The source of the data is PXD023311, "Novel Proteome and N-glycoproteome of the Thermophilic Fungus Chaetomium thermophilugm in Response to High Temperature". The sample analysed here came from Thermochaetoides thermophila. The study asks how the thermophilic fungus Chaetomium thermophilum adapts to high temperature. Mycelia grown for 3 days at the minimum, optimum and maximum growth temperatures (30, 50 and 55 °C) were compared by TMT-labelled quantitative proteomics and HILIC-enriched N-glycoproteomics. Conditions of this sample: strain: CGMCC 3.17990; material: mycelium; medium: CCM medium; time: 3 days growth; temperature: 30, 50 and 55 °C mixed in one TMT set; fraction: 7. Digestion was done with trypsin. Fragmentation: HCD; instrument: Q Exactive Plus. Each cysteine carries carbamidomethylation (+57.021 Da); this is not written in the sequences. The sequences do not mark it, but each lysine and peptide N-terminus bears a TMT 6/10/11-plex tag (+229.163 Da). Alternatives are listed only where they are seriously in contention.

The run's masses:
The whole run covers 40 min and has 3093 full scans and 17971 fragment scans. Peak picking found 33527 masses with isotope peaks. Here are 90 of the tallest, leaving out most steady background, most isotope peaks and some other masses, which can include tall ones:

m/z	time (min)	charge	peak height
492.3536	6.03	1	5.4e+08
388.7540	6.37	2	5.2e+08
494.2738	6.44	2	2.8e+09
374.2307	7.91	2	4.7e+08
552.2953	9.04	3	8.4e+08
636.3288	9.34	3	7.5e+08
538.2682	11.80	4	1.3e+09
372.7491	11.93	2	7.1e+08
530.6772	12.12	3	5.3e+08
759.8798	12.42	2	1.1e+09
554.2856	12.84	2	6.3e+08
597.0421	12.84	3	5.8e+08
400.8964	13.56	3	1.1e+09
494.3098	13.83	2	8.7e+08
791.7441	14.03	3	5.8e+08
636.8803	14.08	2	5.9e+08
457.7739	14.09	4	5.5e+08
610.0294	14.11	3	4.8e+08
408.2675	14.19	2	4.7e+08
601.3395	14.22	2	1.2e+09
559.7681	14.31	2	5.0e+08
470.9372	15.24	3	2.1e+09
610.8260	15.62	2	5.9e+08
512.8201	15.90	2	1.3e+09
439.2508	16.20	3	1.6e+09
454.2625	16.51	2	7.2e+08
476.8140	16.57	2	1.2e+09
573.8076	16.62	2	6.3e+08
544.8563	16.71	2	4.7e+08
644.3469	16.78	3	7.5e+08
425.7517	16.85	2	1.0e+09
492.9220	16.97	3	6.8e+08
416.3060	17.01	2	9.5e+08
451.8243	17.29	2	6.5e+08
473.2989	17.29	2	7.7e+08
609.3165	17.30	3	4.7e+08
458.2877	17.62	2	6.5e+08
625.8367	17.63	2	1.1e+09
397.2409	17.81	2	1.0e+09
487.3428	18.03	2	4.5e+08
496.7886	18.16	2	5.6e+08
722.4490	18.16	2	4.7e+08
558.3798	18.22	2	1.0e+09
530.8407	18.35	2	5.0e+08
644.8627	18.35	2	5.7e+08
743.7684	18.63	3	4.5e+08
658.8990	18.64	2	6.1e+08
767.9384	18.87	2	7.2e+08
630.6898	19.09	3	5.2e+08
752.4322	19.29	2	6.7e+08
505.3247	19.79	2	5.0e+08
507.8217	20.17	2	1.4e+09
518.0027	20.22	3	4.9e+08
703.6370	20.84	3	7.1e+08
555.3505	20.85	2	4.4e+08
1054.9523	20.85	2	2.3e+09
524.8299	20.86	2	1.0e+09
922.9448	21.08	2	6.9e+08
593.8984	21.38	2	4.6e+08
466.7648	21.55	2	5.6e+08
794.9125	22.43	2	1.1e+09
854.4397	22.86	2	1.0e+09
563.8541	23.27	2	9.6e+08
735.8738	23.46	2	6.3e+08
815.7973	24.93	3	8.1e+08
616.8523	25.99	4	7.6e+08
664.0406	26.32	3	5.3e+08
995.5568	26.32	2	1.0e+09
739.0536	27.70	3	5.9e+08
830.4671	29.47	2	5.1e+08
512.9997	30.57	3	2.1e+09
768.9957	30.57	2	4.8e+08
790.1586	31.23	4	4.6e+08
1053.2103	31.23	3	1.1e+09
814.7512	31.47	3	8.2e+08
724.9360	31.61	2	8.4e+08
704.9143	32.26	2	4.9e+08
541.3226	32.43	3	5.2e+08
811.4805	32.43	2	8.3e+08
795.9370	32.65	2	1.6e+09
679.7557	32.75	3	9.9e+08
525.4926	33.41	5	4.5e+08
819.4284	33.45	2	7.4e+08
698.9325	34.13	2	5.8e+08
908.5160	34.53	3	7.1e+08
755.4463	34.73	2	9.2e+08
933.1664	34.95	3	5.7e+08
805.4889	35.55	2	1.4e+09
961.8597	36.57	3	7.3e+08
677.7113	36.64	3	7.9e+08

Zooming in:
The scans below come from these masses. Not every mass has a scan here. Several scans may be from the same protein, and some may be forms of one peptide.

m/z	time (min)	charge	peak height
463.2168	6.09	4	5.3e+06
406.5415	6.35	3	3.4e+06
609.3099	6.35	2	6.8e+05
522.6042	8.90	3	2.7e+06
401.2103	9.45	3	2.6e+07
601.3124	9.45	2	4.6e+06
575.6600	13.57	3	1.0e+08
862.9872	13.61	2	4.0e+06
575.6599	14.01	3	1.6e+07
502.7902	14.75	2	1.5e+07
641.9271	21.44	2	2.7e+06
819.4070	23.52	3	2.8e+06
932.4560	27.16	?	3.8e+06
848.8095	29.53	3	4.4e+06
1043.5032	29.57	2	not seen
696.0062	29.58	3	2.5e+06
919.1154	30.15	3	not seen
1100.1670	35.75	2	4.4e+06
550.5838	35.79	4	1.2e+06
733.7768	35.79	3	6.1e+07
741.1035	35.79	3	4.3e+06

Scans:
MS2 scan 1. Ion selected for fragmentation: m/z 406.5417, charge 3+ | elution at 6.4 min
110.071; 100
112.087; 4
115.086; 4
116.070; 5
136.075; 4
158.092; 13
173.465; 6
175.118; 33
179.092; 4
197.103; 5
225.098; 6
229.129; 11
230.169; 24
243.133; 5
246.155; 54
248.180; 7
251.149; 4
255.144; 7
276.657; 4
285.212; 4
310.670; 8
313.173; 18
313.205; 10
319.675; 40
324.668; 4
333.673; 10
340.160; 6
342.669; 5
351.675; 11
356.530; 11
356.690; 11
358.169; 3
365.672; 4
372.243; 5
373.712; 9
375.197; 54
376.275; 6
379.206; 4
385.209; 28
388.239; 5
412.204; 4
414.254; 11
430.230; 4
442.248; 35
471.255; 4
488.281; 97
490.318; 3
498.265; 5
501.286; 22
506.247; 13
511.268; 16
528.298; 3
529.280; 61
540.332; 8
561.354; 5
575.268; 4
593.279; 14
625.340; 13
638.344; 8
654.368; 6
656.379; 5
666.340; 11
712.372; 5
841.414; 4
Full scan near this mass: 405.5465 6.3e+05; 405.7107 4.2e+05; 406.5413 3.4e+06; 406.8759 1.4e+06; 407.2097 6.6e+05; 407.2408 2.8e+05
Interpreted peaks: {"175.118": "y1", "246.155": "y2", "375.197": "y3", "488.281": "y4", "625.340": "y5", "313.173": "y5++", "712.372": "y6", "356.690": "y6++", "841.414": "y7", "506.247": "b2", "593.279": "b3", "365.672": "b4++", "158.092": "y1-NH3", "229.129": "y2-NH3", "358.169": "y3-NH3", "471.255": "y4-NH3", "412.204": "y7-H2O++", "442.248": "b2-CH4SO", "529.280": "b3-CH4SO", "575.268": "b3-H2O", "666.340": "b4-CH4SO", "385.209": "prec-CH4SO+++", "197.103": "SH-CO internal", "225.098": "SH internal", "243.133": "LE internal", "251.149": "HL internal", "110.071": "immonium H", "112.087": "immonium R-NH3", "230.169": "intact tag"}
Best match: M(ox)ESHLEAR (confidence 0.99)
Source protein: Malate synthase (CTHT_0012510, G0S166, Chaetomium thermophilum)

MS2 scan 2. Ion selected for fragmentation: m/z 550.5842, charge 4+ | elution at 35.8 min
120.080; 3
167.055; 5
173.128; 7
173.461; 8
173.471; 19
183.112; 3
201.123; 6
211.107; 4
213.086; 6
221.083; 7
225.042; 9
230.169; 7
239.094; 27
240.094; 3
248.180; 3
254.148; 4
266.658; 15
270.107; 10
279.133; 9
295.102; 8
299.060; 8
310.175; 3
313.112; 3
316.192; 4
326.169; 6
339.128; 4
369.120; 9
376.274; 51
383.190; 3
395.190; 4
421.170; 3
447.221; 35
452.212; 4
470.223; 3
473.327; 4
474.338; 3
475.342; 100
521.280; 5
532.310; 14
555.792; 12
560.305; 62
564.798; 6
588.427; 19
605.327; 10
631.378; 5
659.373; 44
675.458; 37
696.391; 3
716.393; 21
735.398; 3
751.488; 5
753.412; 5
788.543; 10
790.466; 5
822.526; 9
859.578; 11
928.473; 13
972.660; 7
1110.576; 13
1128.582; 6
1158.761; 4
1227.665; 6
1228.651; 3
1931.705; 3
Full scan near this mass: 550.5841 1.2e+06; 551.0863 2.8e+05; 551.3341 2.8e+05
Interpreted peaks: {"376.274": "y1", "475.342": "y2", "588.427": "y3", "675.458": "y4", "788.543": "y5", "859.578": "y6", "972.660": "y7", "1158.761": "y9", "447.221": "b2", "560.305": "b3", "659.373": "b4", "716.393": "b5", "928.473": "b7", "1128.582": "b9", "1227.665": "b10", "1110.576": "b9-H2O", "532.310": "a3", "631.378": "a4", "173.128": "LS-CO internal", "183.112": "LS-H2O internal", "201.123": "LS internal", "213.086": "PD internal", "254.148": "VGP internal", "270.107": "GPD internal", "326.169": "PDL internal", "383.190": "GPDL internal", "230.169": "intact tag"}
Best match: GCIVGPDLSVLALSIVK (confidence 0.99)
Source protein: 40S ribosomal protein S6 (CTHT_0005340, G0RY43, Chaetomium thermophilum)

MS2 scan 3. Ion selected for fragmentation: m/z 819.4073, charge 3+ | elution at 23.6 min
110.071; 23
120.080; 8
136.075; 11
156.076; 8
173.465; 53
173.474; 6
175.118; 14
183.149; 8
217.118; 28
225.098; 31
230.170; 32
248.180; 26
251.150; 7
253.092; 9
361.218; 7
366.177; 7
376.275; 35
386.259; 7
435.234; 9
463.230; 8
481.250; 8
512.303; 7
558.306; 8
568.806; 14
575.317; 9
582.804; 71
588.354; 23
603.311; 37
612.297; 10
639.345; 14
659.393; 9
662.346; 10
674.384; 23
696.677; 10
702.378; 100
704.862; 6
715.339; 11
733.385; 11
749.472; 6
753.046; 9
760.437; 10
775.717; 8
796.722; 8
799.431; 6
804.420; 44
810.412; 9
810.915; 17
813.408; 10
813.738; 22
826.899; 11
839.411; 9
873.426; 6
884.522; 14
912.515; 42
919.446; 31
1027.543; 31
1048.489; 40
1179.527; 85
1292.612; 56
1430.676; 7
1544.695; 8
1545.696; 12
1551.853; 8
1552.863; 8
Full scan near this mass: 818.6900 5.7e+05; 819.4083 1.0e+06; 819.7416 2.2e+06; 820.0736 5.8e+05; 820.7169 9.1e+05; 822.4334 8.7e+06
Interpreted peaks: {"175.118": "y1", "361.218": "y3", "662.346": "y6", "733.385": "y7", "804.420": "y8", "919.446": "y9", "1048.489": "y10", "1179.527": "y11", "1292.612": "y12", "715.339": "y13++", "1544.695": "y14", "386.259": "b2", "603.311": "b4", "702.378": "b5", "799.431": "b6", "912.515": "b7", "1027.543": "b8", "582.804": "b9++", "639.345": "b10++", "704.862": "b11++", "826.899": "b13++", "575.317": "a4", "674.384": "a5", "884.522": "a7", "813.408": "prec-H2O+++", "813.738": "prec-NH3+++", "225.098": "N(deam)H-CO internal", "251.150": "HL internal", "253.092": "N(deam)H internal", "366.177": "IN(deam)H internal", "463.230": "PIN(deam)H internal", "110.071": "immonium H", "230.170": "intact tag", "1545.696": "y14 iso1"}
Best match: GVGCVPIN(deam)HLMEDAATAEVSR (confidence 0.99)
Source protein: Malate synthase (CTHT_0012510, G0S166, Chaetomium thermophilum)

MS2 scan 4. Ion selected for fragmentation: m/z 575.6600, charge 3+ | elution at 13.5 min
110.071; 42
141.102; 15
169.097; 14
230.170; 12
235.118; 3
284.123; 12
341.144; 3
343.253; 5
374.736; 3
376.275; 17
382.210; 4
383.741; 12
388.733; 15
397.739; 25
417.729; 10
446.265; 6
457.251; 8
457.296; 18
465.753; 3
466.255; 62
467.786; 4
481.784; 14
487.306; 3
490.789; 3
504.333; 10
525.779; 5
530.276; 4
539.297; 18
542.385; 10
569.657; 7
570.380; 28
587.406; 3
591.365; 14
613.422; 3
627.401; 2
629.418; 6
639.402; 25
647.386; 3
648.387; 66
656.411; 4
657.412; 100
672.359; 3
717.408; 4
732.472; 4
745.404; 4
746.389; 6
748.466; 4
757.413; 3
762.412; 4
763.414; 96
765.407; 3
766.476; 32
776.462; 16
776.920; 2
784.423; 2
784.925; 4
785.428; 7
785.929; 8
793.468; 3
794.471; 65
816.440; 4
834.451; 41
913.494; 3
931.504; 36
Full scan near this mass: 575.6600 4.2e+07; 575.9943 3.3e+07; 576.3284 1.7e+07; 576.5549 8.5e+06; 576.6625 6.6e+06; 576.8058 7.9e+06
Interpreted peaks: {"376.275": "y1", "504.333": "y2", "591.365": "y3", "648.387": "y4", "763.414": "y5", "382.210": "y5++", "834.451": "y6", "417.729": "y6++", "931.504": "y7", "466.255": "y7++", "343.253": "b1", "457.296": "b2", "570.380": "b3", "657.412": "b4", "794.471": "b5", "397.739": "b5++", "446.265": "b6++", "481.784": "b7++", "539.297": "b8++", "487.306": "y2-NH3", "745.404": "y5-H2O", "746.389": "y5-NH3", "816.440": "y6-H2O", "913.494": "y7-H2O", "457.251": "y7-H2O++", "525.779": "y8-H2O++", "639.402": "b4-H2O", "776.462": "b5-H2O", "388.733": "b5-H2O++", "542.385": "a3", "629.418": "a4", "766.476": "a5", "569.657": "prec-H2O+++", "141.102": "PA-CO internal", "169.097": "PA internal", "235.118": "HP internal", "284.123": "PAN(deam) internal", "341.144": "PAN(deam)G internal", "110.071": "immonium H", "230.170": "intact tag"}
Best match: LNISHPAN(deam)GSQK (confidence 0.99)
Source protein: 40S ribosomal protein S6 (CTHT_0005340, G0RY43, Chaetomium thermophilum)

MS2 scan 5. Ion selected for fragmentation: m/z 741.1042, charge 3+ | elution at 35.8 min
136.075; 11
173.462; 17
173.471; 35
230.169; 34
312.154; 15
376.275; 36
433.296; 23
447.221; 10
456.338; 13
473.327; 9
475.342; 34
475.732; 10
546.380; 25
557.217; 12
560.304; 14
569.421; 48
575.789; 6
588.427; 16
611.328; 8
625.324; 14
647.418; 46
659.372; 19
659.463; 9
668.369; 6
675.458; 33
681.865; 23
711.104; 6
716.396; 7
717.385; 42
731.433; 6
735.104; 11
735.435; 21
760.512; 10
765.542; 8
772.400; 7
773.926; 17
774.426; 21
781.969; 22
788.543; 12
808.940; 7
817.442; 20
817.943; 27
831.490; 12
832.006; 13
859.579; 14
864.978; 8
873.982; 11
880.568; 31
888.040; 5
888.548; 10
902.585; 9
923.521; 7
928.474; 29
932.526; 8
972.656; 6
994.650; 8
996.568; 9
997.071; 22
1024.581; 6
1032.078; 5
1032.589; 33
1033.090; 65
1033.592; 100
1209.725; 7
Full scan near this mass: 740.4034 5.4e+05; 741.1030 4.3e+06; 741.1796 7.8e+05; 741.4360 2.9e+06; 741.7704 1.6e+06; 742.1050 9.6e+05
Interpreted peaks: -
Best match: unassigned

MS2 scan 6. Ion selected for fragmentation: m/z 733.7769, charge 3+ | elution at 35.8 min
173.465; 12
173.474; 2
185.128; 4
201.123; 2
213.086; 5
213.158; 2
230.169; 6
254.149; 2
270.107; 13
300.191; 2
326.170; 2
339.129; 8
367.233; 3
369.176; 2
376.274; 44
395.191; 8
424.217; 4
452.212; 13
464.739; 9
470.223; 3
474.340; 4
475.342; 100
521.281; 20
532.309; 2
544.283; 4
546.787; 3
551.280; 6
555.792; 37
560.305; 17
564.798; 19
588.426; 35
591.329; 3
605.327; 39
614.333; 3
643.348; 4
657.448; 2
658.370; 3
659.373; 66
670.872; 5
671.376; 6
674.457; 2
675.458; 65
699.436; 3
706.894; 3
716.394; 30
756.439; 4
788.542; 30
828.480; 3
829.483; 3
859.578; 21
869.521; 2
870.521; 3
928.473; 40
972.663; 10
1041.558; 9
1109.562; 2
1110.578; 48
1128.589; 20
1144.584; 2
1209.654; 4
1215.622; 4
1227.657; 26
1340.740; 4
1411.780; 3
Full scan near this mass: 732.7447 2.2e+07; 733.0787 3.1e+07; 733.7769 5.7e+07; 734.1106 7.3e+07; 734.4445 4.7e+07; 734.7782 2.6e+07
The same neutral mass as scan 2, in a different charge state and at about the same time. Recurring here: scan 2's b10, y1, y2, y3, y4, y5, y6 and y7.
Interpreted peaks: {"376.274": "y1", "475.342": "y2", "588.426": "y3", "675.458": "y4", "788.542": "y5", "859.578": "y6", "972.663": "y7", "560.305": "b3", "659.373": "b4", "716.394": "b5", "928.473": "b7", "1041.558": "b8", "1128.589": "b9", "1227.657": "b10", "1340.740": "b11", "1411.780": "b12", "657.448": "y4-H2O", "1110.578": "b9-H2O", "1209.654": "b10-H2O", "532.309": "a3", "185.128": "LA internal", "201.123": "LS internal", "213.086": "PD internal", "213.158": "IV internal", "254.149": "VGP internal", "270.107": "GPD internal", "300.191": "LSV internal", "326.170": "PDL internal", "367.233": "IVGP internal", "369.176": "VGPD internal", "230.169": "intact tag"}
Best match: GCIVGPDLSVLALSIVK (confidence 0.99)
Source protein: 40S ribosomal protein S6 (CTHT_0005340, G0RY43, Chaetomium thermophilum)
Likely co-fragmented peptide: IWGIEEADAILLVGTNPR (3+, m/z 732.74): y5 544.283, y6 643.348, b4 699.436, y7 756.439, b5 828.480, y8 869.521

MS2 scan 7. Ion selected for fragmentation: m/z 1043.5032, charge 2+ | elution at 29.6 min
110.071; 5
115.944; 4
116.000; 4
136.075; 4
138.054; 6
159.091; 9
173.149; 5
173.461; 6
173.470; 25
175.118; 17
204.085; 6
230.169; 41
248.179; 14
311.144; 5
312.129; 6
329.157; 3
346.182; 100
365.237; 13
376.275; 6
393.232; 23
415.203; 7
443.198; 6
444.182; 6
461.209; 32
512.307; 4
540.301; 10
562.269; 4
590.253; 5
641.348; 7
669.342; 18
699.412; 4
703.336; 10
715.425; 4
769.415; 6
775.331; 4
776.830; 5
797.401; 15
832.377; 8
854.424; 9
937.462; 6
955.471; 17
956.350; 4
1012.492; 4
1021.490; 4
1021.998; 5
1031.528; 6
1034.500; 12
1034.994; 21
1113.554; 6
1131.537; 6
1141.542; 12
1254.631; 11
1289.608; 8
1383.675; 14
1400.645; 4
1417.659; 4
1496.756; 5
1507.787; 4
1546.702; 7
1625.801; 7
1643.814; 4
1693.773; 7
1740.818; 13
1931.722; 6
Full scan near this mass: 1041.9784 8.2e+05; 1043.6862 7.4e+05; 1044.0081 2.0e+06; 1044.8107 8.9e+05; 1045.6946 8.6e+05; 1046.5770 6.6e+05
Interpreted peaks: {"175.118": "y1", "346.182": "y3", "461.209": "y4", "590.253": "y5", "703.336": "y6", "832.377": "y7", "1131.537": "y9", "1289.608": "y11", "1417.659": "y12", "1546.702": "y13", "1693.773": "y14", "393.232": "b1", "540.301": "b2", "669.342": "b3", "797.401": "b4", "854.424": "b5", "955.471": "b6", "1141.542": "b7", "1254.631": "b8", "1383.675": "b9", "1496.756": "b10", "1625.801": "b11", "1740.818": "b12", "329.157": "y3-NH3", "443.198": "y4-H2O", "444.182": "y4-NH3", "1400.645": "y12-NH3", "937.462": "b6-H2O", "365.237": "a1", "512.307": "a2", "641.348": "a3", "1113.554": "a7", "1034.500": "prec-H2O++", "1034.994": "prec-NH3++", "136.075": "immonium Y", "159.091": "immonium W", "230.169": "intact tag"}
Best match: YFEQGTWIELEN(deam)GNR (confidence 0.99)
Source protein: Nucleoporin NUP170 (NUP170, G0S7B6, Chaetomium thermophilum)

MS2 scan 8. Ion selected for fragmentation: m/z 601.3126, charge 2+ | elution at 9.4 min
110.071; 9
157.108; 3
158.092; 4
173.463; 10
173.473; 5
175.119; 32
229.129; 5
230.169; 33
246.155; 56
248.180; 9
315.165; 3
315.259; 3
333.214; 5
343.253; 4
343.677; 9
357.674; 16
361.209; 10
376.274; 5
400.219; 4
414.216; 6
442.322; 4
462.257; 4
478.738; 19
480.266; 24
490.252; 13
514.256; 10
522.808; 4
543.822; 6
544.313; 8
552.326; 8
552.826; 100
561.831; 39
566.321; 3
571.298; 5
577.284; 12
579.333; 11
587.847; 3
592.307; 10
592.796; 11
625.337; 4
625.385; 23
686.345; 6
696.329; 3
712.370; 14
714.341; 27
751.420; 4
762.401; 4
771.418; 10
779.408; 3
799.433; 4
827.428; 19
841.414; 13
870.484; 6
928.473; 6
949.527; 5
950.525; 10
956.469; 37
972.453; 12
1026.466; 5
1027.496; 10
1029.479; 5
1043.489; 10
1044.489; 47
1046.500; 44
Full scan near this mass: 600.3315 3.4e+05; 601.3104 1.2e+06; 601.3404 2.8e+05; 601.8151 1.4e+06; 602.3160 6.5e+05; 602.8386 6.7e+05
Against scan 1, the neutral mass is about 15.99 Da lighter. The peaks in common include that scan's y1, y2, y5, y6 and y7. Moved by the same mass, divided by the ion's charge: scan 1's b2 to 490.252, b3 to 577.284, b4++ to 357.674.
Interpreted peaks: {"175.119": "y1", "246.155": "y2", "625.337": "y5", "712.370": "y6", "841.414": "y7", "361.209": "b1", "490.252": "b2", "577.284": "b3", "714.341": "b4", "357.674": "b4++", "827.428": "b5", "414.216": "b5++", "956.469": "b6", "478.738": "b6++", "1027.496": "b7", "514.256": "b7++", "157.108": "y1-H2O", "158.092": "y1-NH3", "229.129": "y2-NH3", "696.329": "b4-H2O", "333.214": "a1", "462.257": "a2", "686.345": "a4", "799.433": "a5", "928.473": "a6", "592.307": "prec-H2O++", "592.796": "prec-NH3++", "110.071": "immonium H", "230.169": "intact tag"}
Best match: MESHLEAR (confidence 0.99)
Source protein: Malate synthase (CTHT_0012510, G0S166, Chaetomium thermophilum)

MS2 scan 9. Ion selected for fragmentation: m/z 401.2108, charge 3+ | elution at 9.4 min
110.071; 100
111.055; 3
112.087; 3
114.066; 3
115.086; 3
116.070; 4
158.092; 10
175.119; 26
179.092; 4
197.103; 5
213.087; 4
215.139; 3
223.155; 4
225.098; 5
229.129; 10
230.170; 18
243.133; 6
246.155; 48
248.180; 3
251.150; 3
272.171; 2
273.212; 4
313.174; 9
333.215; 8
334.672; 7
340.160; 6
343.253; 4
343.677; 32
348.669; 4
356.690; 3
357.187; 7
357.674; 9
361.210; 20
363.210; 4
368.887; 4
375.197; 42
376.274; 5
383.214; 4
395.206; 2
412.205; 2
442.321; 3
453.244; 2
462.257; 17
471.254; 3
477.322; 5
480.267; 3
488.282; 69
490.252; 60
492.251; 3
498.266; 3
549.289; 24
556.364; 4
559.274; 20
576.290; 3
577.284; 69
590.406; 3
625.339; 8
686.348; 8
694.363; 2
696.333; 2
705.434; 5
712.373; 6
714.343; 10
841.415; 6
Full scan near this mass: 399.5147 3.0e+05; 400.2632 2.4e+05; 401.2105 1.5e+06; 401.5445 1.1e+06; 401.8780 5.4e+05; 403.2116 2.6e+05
Same neutral mass as scan 8, at another charge and at about the same time. The peaks in common include scan 8's b3, b4, b4++, y1, y2, y5, y6 and y7.
Interpreted peaks: {"175.119": "y1", "246.155": "y2", "375.197": "y3", "488.282": "y4", "625.339": "y5", "313.174": "y5++", "712.373": "y6", "356.690": "y6++", "841.415": "y7", "361.210": "b1", "490.252": "b2", "577.284": "b3", "714.343": "b4", "357.674": "b4++", "158.092": "y1-NH3", "229.129": "y2-NH3", "357.187": "y3-H2O", "471.254": "y4-NH3", "694.363": "y6-H2O", "412.205": "y7-H2O++", "559.274": "b3-H2O", "696.333": "b4-H2O", "348.669": "b4-H2O++", "333.215": "a1", "462.257": "a2", "549.289": "a3", "686.348": "a4", "395.206": "prec-H2O+++", "197.103": "SH-CO internal", "215.139": "LE-CO internal", "223.155": "HL-CO internal", "225.098": "SH internal", "243.133": "LE internal", "251.150": "HL internal", "110.071": "immonium H", "112.087": "immonium R-NH3", "230.170": "intact tag"}
Best match: MESHLEAR (confidence 0.99)
Source protein: Malate synthase (CTHT_0012510, G0S166, Chaetomium thermophilum)

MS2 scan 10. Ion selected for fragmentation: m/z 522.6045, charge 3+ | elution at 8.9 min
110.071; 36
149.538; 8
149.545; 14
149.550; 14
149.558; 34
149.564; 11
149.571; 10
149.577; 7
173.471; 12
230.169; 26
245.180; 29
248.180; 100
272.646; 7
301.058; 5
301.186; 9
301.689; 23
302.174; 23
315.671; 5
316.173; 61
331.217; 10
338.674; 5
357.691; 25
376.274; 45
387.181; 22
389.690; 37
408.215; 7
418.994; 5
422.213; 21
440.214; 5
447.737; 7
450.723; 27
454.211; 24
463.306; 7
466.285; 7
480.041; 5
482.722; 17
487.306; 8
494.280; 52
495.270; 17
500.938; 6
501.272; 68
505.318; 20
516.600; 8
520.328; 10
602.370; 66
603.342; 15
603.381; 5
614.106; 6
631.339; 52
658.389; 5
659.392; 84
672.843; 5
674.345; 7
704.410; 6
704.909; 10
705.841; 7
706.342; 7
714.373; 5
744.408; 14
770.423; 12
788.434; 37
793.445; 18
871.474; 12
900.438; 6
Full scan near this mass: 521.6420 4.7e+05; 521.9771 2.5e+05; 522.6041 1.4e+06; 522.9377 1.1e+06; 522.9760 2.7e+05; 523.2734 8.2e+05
Interpreted peaks: {"376.274": "y1", "505.318": "y2", "602.370": "y3", "301.689": "y3++", "659.392": "y4", "788.434": "y5", "331.217": "b1", "494.280": "b2", "631.339": "b3", "316.173": "b3++", "389.690": "b4++", "454.211": "b5++", "482.722": "b6++", "487.306": "y2-H2O", "770.423": "y5-H2O", "871.474": "y6-CH4SO", "714.373": "b4-CH4SO", "900.438": "b6-CH4SO", "466.285": "a2", "603.342": "a3", "501.272": "prec-CH4SO+++", "516.600": "prec-H2O+++", "110.071": "immonium H", "230.169": "intact tag"}
Best match: TYHM(ox)EGPEK (confidence 0.99)
Source protein: Nucleoporin NUP170 (NUP170, G0S7B6, Chaetomium thermophilum)

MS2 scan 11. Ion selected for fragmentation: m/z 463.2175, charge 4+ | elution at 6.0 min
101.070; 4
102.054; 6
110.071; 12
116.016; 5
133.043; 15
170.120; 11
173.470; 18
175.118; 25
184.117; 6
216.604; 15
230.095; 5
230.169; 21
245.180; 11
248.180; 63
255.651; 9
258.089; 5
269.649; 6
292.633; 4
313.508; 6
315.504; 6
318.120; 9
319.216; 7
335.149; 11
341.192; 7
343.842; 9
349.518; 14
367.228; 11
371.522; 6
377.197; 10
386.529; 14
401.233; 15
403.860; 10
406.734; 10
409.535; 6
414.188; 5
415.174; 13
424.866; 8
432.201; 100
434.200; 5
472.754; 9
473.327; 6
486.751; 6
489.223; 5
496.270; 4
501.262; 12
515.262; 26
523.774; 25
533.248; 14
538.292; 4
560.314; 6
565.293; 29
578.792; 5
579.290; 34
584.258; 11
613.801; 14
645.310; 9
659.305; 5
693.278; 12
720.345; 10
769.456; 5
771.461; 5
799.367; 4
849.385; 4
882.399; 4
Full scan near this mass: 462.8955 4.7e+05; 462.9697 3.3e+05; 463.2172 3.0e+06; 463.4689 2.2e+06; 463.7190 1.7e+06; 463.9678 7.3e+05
Interpreted peaks: -
Best match: unknown

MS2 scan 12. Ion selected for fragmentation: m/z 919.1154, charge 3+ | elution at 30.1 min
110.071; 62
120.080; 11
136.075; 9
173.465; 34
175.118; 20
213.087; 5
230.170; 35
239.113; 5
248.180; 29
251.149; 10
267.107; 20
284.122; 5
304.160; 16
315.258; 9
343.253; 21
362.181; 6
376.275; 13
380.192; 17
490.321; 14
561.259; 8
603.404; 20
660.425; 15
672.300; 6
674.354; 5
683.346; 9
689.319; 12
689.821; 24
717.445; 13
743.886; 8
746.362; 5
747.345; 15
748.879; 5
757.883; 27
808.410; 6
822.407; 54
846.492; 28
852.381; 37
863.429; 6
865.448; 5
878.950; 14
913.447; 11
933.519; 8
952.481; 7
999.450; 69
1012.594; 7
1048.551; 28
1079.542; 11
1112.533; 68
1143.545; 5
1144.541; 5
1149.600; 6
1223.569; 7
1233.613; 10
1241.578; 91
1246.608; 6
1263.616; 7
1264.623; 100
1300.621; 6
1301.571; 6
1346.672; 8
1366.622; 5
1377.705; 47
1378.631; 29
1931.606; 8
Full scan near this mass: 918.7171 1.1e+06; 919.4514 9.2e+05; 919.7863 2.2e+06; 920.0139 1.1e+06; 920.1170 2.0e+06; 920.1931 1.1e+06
Interpreted peaks: {"175.118": "y1", "304.160": "y2", "561.259": "y4", "689.319": "y5", "852.381": "y6", "999.450": "y7", "1112.533": "y8", "1241.578": "y9", "1378.631": "y10", "689.821": "y10++", "746.362": "y11++", "343.253": "b1", "490.321": "b2", "603.404": "b3", "660.425": "b4", "717.445": "b5", "846.492": "b6", "933.519": "b7", "1048.551": "b8", "1149.600": "b9", "1264.623": "b10", "1377.705": "b11", "757.883": "b12++", "822.407": "b13++", "878.950": "b14++", "952.481": "b15++", "1223.569": "y9-H2O", "1246.608": "b10-H2O", "748.879": "b12-H2O++", "315.258": "a1", "913.447": "prec-NH3+++", "239.113": "HE-CO internal", "251.149": "IH internal", "267.107": "HE internal", "362.181": "IHE-H2O internal", "380.192": "IHE internal", "110.071": "immonium H", "120.080": "immonium F", "136.075": "immonium Y", "230.170": "intact tag"}
Best match: IFLGGESDTDIHEIFYQQEER (confidence 0.99)
Source protein: Nucleoporin NUP170 (NUP170, G0S7B6, Chaetomium thermophilum)

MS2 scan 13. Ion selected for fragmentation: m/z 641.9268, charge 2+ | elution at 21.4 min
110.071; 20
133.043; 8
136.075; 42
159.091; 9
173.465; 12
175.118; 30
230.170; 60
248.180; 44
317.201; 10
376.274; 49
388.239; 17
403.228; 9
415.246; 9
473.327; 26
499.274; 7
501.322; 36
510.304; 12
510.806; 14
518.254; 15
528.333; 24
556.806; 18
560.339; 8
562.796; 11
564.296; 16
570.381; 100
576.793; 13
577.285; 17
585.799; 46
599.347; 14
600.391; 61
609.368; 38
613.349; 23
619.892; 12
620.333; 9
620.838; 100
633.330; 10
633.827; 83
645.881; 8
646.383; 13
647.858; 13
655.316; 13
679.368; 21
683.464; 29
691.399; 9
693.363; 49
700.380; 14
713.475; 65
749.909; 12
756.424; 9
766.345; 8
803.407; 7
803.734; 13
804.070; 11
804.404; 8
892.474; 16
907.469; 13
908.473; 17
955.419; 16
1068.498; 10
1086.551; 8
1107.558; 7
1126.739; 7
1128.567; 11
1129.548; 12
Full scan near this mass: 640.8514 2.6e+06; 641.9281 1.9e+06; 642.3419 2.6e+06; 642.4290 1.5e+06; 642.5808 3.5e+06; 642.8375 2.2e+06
Interpreted peaks: {"376.274": "y1", "473.327": "y2", "570.381": "y3", "683.464": "y4", "317.201": "b1", "388.239": "b2", "501.322": "b3", "600.391": "b4", "713.475": "b5", "230.170": "intact tag"}
Best match: SALVLPPK (confidence 0.99)
Source protein: Protein phosphatase methylesterase 1 (CTHT_0053880, G0SBK3, Chaetomium thermophilum)

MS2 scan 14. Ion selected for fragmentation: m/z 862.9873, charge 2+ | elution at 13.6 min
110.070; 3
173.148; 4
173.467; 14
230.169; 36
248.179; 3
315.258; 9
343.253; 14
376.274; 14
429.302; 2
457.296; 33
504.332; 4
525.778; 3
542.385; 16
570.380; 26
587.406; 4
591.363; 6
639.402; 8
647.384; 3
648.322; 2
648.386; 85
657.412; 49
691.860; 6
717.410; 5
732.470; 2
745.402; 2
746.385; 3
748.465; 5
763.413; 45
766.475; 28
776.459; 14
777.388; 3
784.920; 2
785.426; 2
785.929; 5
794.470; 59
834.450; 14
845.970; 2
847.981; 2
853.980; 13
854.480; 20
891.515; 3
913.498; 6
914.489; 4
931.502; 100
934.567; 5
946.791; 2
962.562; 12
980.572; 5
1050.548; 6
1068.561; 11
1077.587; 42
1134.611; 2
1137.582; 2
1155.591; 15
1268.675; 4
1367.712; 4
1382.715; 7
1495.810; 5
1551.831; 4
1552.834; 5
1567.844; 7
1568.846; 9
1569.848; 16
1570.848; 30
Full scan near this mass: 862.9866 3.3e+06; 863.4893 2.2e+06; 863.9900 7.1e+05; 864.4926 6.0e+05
The same neutral mass as scan 4, in a different charge state and at about the same time. Recurring here: scan 4's b5, y1, y2, y3, y4, y5, y6 and y7.
Interpreted peaks: {"376.274": "y1", "504.332": "y2", "591.363": "y3", "648.386": "y4", "763.413": "y5", "834.450": "y6", "931.502": "y7", "1068.561": "y8", "1155.591": "y9", "1268.675": "y10", "1382.715": "y11", "691.860": "y11++", "343.253": "b1", "457.296": "b2", "570.380": "b3", "657.412": "b4", "794.470": "b5", "891.515": "b6", "962.562": "b7", "1077.587": "b8", "1134.611": "b9", "745.402": "y5-H2O", "746.385": "y5-NH3", "913.498": "y7-H2O", "1050.548": "y8-H2O", "525.778": "y8-H2O++", "1137.582": "y9-H2O", "639.402": "b4-H2O", "776.459": "b5-H2O", "315.258": "a1", "429.302": "a2", "542.385": "a3", "766.475": "a5", "934.567": "a7", "853.980": "prec-H2O++", "854.480": "prec-NH3++", "110.070": "immonium H", "230.169": "intact tag"}
Best match: LNISHPAN(deam)GSQK (confidence 0.99)
Source protein: 40S ribosomal protein S6 (CTHT_0005340, G0RY43, Chaetomium thermophilum)

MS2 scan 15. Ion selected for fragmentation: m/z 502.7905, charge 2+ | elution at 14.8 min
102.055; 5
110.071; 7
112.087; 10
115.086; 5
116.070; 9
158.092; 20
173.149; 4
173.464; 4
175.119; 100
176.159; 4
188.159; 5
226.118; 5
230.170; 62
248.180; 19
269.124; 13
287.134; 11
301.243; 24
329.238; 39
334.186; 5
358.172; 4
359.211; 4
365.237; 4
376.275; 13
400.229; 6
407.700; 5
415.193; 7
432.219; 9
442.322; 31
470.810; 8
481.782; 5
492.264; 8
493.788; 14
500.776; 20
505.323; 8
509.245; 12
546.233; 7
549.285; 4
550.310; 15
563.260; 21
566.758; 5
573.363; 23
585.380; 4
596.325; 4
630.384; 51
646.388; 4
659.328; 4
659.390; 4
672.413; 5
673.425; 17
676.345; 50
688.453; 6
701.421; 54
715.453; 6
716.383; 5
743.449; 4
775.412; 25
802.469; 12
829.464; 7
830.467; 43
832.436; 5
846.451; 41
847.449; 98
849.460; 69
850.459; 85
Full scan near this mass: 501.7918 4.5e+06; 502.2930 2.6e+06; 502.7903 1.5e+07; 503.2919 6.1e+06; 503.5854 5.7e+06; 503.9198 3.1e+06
Interpreted peaks: {"175.119": "y1", "432.219": "y4", "563.260": "y5", "676.345": "y6", "329.238": "b1", "442.322": "b2", "573.363": "b3", "630.384": "b4", "701.421": "b5", "830.467": "b6", "158.092": "y1-NH3", "287.134": "y2-NH3", "358.172": "y3-NH3", "415.193": "y4-NH3", "546.233": "y5-NH3", "301.243": "a1", "673.425": "a5", "802.469": "a6", "493.788": "prec-H2O++", "102.055": "immonium E", "112.087": "immonium R-NH3", "230.170": "intact tag"}
Best match: VIMGAER (confidence 0.99)
Source protein: AAA+ ATPase domain-containing protein (CTHT_0001590, G0RZ38, Chaetomium thermophilum)

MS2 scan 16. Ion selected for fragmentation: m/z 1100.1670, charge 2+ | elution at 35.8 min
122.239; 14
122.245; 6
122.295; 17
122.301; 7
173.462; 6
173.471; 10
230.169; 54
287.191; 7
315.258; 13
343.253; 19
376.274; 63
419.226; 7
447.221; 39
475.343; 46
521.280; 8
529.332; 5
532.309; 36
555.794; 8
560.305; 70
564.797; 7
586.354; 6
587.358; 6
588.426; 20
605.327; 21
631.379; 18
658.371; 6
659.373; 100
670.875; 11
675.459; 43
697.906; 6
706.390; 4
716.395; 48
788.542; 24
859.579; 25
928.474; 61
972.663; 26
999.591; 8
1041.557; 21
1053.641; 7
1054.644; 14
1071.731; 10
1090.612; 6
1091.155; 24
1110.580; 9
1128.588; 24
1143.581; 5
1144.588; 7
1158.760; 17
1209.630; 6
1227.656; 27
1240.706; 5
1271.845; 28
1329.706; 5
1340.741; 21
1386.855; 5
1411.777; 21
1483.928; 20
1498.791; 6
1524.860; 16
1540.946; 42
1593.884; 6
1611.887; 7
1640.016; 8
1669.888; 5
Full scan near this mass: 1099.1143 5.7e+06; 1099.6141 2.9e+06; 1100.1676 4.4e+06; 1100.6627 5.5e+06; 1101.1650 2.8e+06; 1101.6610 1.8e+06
Same neutral mass as scan 6, in a different charge state and at about the same time. The peaks in common include that scan's b12, y1, y2, y3, y4, y5, y6 and y7.
Interpreted peaks: {"376.274": "y1", "475.343": "y2", "588.426": "y3", "675.459": "y4", "788.542": "y5", "859.579": "y6", "972.663": "y7", "1071.731": "y8", "1158.760": "y9", "1271.845": "y10", "1483.928": "y12", "1540.946": "y13", "1640.016": "y14", "287.191": "b1", "447.221": "b2", "560.305": "b3", "659.373": "b4", "716.395": "b5", "928.474": "b7", "1041.557": "b8", "1128.588": "b9", "1227.656": "b10", "1340.741": "b11", "1411.777": "b12", "1524.860": "b13", "1611.887": "b14", "1110.580": "b9-H2O", "1593.884": "b14-H2O", "419.226": "a2", "532.309": "a3", "631.379": "a4", "1091.155": "prec-H2O++", "230.169": "intact tag"}
Best match: GCIVGPDLSVLALSIVK (confidence 0.90)
Source protein: 40S ribosomal protein S6 (CTHT_0005340, G0RY43, Chaetomium thermophilum)

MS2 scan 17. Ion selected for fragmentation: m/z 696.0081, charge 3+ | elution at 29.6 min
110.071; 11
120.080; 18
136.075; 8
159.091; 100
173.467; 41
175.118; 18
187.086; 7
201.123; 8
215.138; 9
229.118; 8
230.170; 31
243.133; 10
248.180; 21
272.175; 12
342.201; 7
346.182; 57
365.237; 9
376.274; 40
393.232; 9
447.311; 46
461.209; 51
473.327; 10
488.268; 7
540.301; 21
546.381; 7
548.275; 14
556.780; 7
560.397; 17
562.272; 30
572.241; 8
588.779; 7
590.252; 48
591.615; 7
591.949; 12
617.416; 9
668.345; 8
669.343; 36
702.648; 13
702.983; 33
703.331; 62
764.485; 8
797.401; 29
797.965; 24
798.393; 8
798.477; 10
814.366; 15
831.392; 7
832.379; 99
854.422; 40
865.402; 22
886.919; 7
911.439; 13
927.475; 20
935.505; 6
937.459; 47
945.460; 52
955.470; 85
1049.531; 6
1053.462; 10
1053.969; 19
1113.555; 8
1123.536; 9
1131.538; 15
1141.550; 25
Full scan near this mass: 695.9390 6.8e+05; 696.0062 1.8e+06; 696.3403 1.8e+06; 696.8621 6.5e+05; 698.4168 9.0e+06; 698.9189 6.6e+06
The same neutral mass as scan 7, in a different charge state and at about the same time. The peaks in common include scan 7's b7, y1, y3, y4, y5, y6, y7 and y9.
Interpreted peaks: {"175.118": "y1", "346.182": "y3", "461.209": "y4", "590.252": "y5", "703.331": "y6", "832.379": "y7", "945.460": "y8", "1131.538": "y9", "393.232": "b1", "540.301": "b2", "669.343": "b3", "797.401": "b4", "854.422": "b5", "955.470": "b6", "1141.550": "b7", "572.241": "y5-H2O", "814.366": "y7-H2O", "937.459": "b6-H2O", "1123.536": "b7-H2O", "365.237": "a1", "927.475": "a6", "1113.555": "a7", "215.138": "IE-CO internal", "243.133": "IE internal", "120.080": "immonium F", "136.075": "immonium Y", "159.091": "immonium W", "230.170": "intact tag"}
Best match: YFEQGTWIELEN(deam)GNR (confidence 0.99)
Source protein: Nucleoporin NUP170 (NUP170, G0S7B6, Chaetomium thermophilum)

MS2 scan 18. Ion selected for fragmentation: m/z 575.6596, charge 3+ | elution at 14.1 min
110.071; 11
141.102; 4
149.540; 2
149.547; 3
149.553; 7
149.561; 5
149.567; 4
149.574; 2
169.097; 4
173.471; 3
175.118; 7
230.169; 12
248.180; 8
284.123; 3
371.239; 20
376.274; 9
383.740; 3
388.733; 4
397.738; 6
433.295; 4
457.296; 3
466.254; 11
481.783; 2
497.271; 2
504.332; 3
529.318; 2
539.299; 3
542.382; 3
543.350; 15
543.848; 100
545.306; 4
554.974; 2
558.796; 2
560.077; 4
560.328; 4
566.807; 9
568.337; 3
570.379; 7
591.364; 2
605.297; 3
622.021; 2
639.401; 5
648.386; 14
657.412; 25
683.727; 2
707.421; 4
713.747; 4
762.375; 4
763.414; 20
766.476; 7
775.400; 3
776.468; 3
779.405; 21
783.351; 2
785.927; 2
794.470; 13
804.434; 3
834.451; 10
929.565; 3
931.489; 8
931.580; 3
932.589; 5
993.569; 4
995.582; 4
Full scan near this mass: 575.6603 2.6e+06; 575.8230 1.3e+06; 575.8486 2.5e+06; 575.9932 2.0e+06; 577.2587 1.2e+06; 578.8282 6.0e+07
Same precursor as scan 4. Shared peaks include that scan's b8++, y1, y2, y3, y4, y5, y6 and y7++.
Interpreted peaks: {"376.274": "y1", "504.332": "y2", "591.364": "y3", "648.386": "y4", "763.414": "y5", "834.451": "y6", "466.254": "y7++", "457.296": "b2", "570.379": "b3", "657.412": "b4", "794.470": "b5", "397.738": "b5++", "481.783": "b7++", "539.299": "b8++", "639.401": "b4-H2O", "388.733": "b5-H2O++", "558.796": "b9-H2O++", "542.382": "a3", "766.476": "a5", "284.123": "PAN(deam) internal", "110.071": "immonium H", "230.169": "intact tag"}
Best match: LNISHPAN(deam)GSQK (confidence 0.99)
Source protein: 40S ribosomal protein S6 (CTHT_0005340, G0RY43, Chaetomium thermophilum)

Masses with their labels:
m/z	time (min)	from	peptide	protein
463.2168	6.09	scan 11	no label	-
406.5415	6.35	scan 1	M(ox)ESHLEAR	Malate synthase (G0S166)
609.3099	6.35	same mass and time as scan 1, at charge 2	M(ox)ESHLEAR	Malate synthase (G0S166)
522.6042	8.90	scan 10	TYHM(ox)EGPEK	NUP170
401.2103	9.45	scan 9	MESHLEAR	Malate synthase (G0S166)
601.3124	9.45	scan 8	MESHLEAR	Malate synthase (G0S166)
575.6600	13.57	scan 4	LNISHPAN(deam)GSQK	40S ribosomal protein S6 (G0RY43)
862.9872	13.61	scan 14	LNISHPAN(deam)GSQK	40S ribosomal protein S6 (G0RY43)
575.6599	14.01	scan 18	LNISHPAN(deam)GSQK	40S ribosomal protein S6 (G0RY43)
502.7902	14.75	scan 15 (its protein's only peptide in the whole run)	VIMGAER	AAA+ ATPase domain-containing protein (G0RZ38) (rests on one peptide)
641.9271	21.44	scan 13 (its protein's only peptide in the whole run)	SALVLPPK	Protein phosphatase methylesterase 1 (G0SBK3) (rests on one peptide)
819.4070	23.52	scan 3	GVGCVPIN(deam)HLMEDAATAEVSR	Malate synthase (G0S166)
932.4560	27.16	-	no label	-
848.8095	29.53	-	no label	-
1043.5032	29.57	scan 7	YFEQGTWIELEN(deam)GNR	NUP170
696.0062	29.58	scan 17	YFEQGTWIELEN(deam)GNR	NUP170
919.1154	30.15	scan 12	IFLGGESDTDIHEIFYQQEER	NUP170
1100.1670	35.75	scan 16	GCIVGPDLSVLALSIVK	40S ribosomal protein S6 (G0RY43)
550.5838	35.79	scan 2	GCIVGPDLSVLALSIVK	40S ribosomal protein S6 (G0RY43)
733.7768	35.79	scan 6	GCIVGPDLSVLALSIVK	40S ribosomal protein S6 (G0RY43)
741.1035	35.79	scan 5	no label	-

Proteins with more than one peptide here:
- Scans 1, 3, 8 and 9: 2 peptides of Malate synthase (CTHT_0012510, G0S166, Chaetomium thermophilum). These scans cover residues 218-225 and 437-457 of its 542 residues.
- Scans 2, 4, 6, 14, 16 and 18: 2 peptides of 40S ribosomal protein S6 (CTHT_0005340, G0RY43, Chaetomium thermophilum). These scans cover residues 3-14 and 99-115 of its 239 residues.
- Scans 7, 10, 12 and 17: 3 peptides of Nucleoporin NUP170 (NUP170, G0S7B6, Chaetomium thermophilum). These scans cover residues 259-279, 338-346 and 510-524 of its 1416 residues.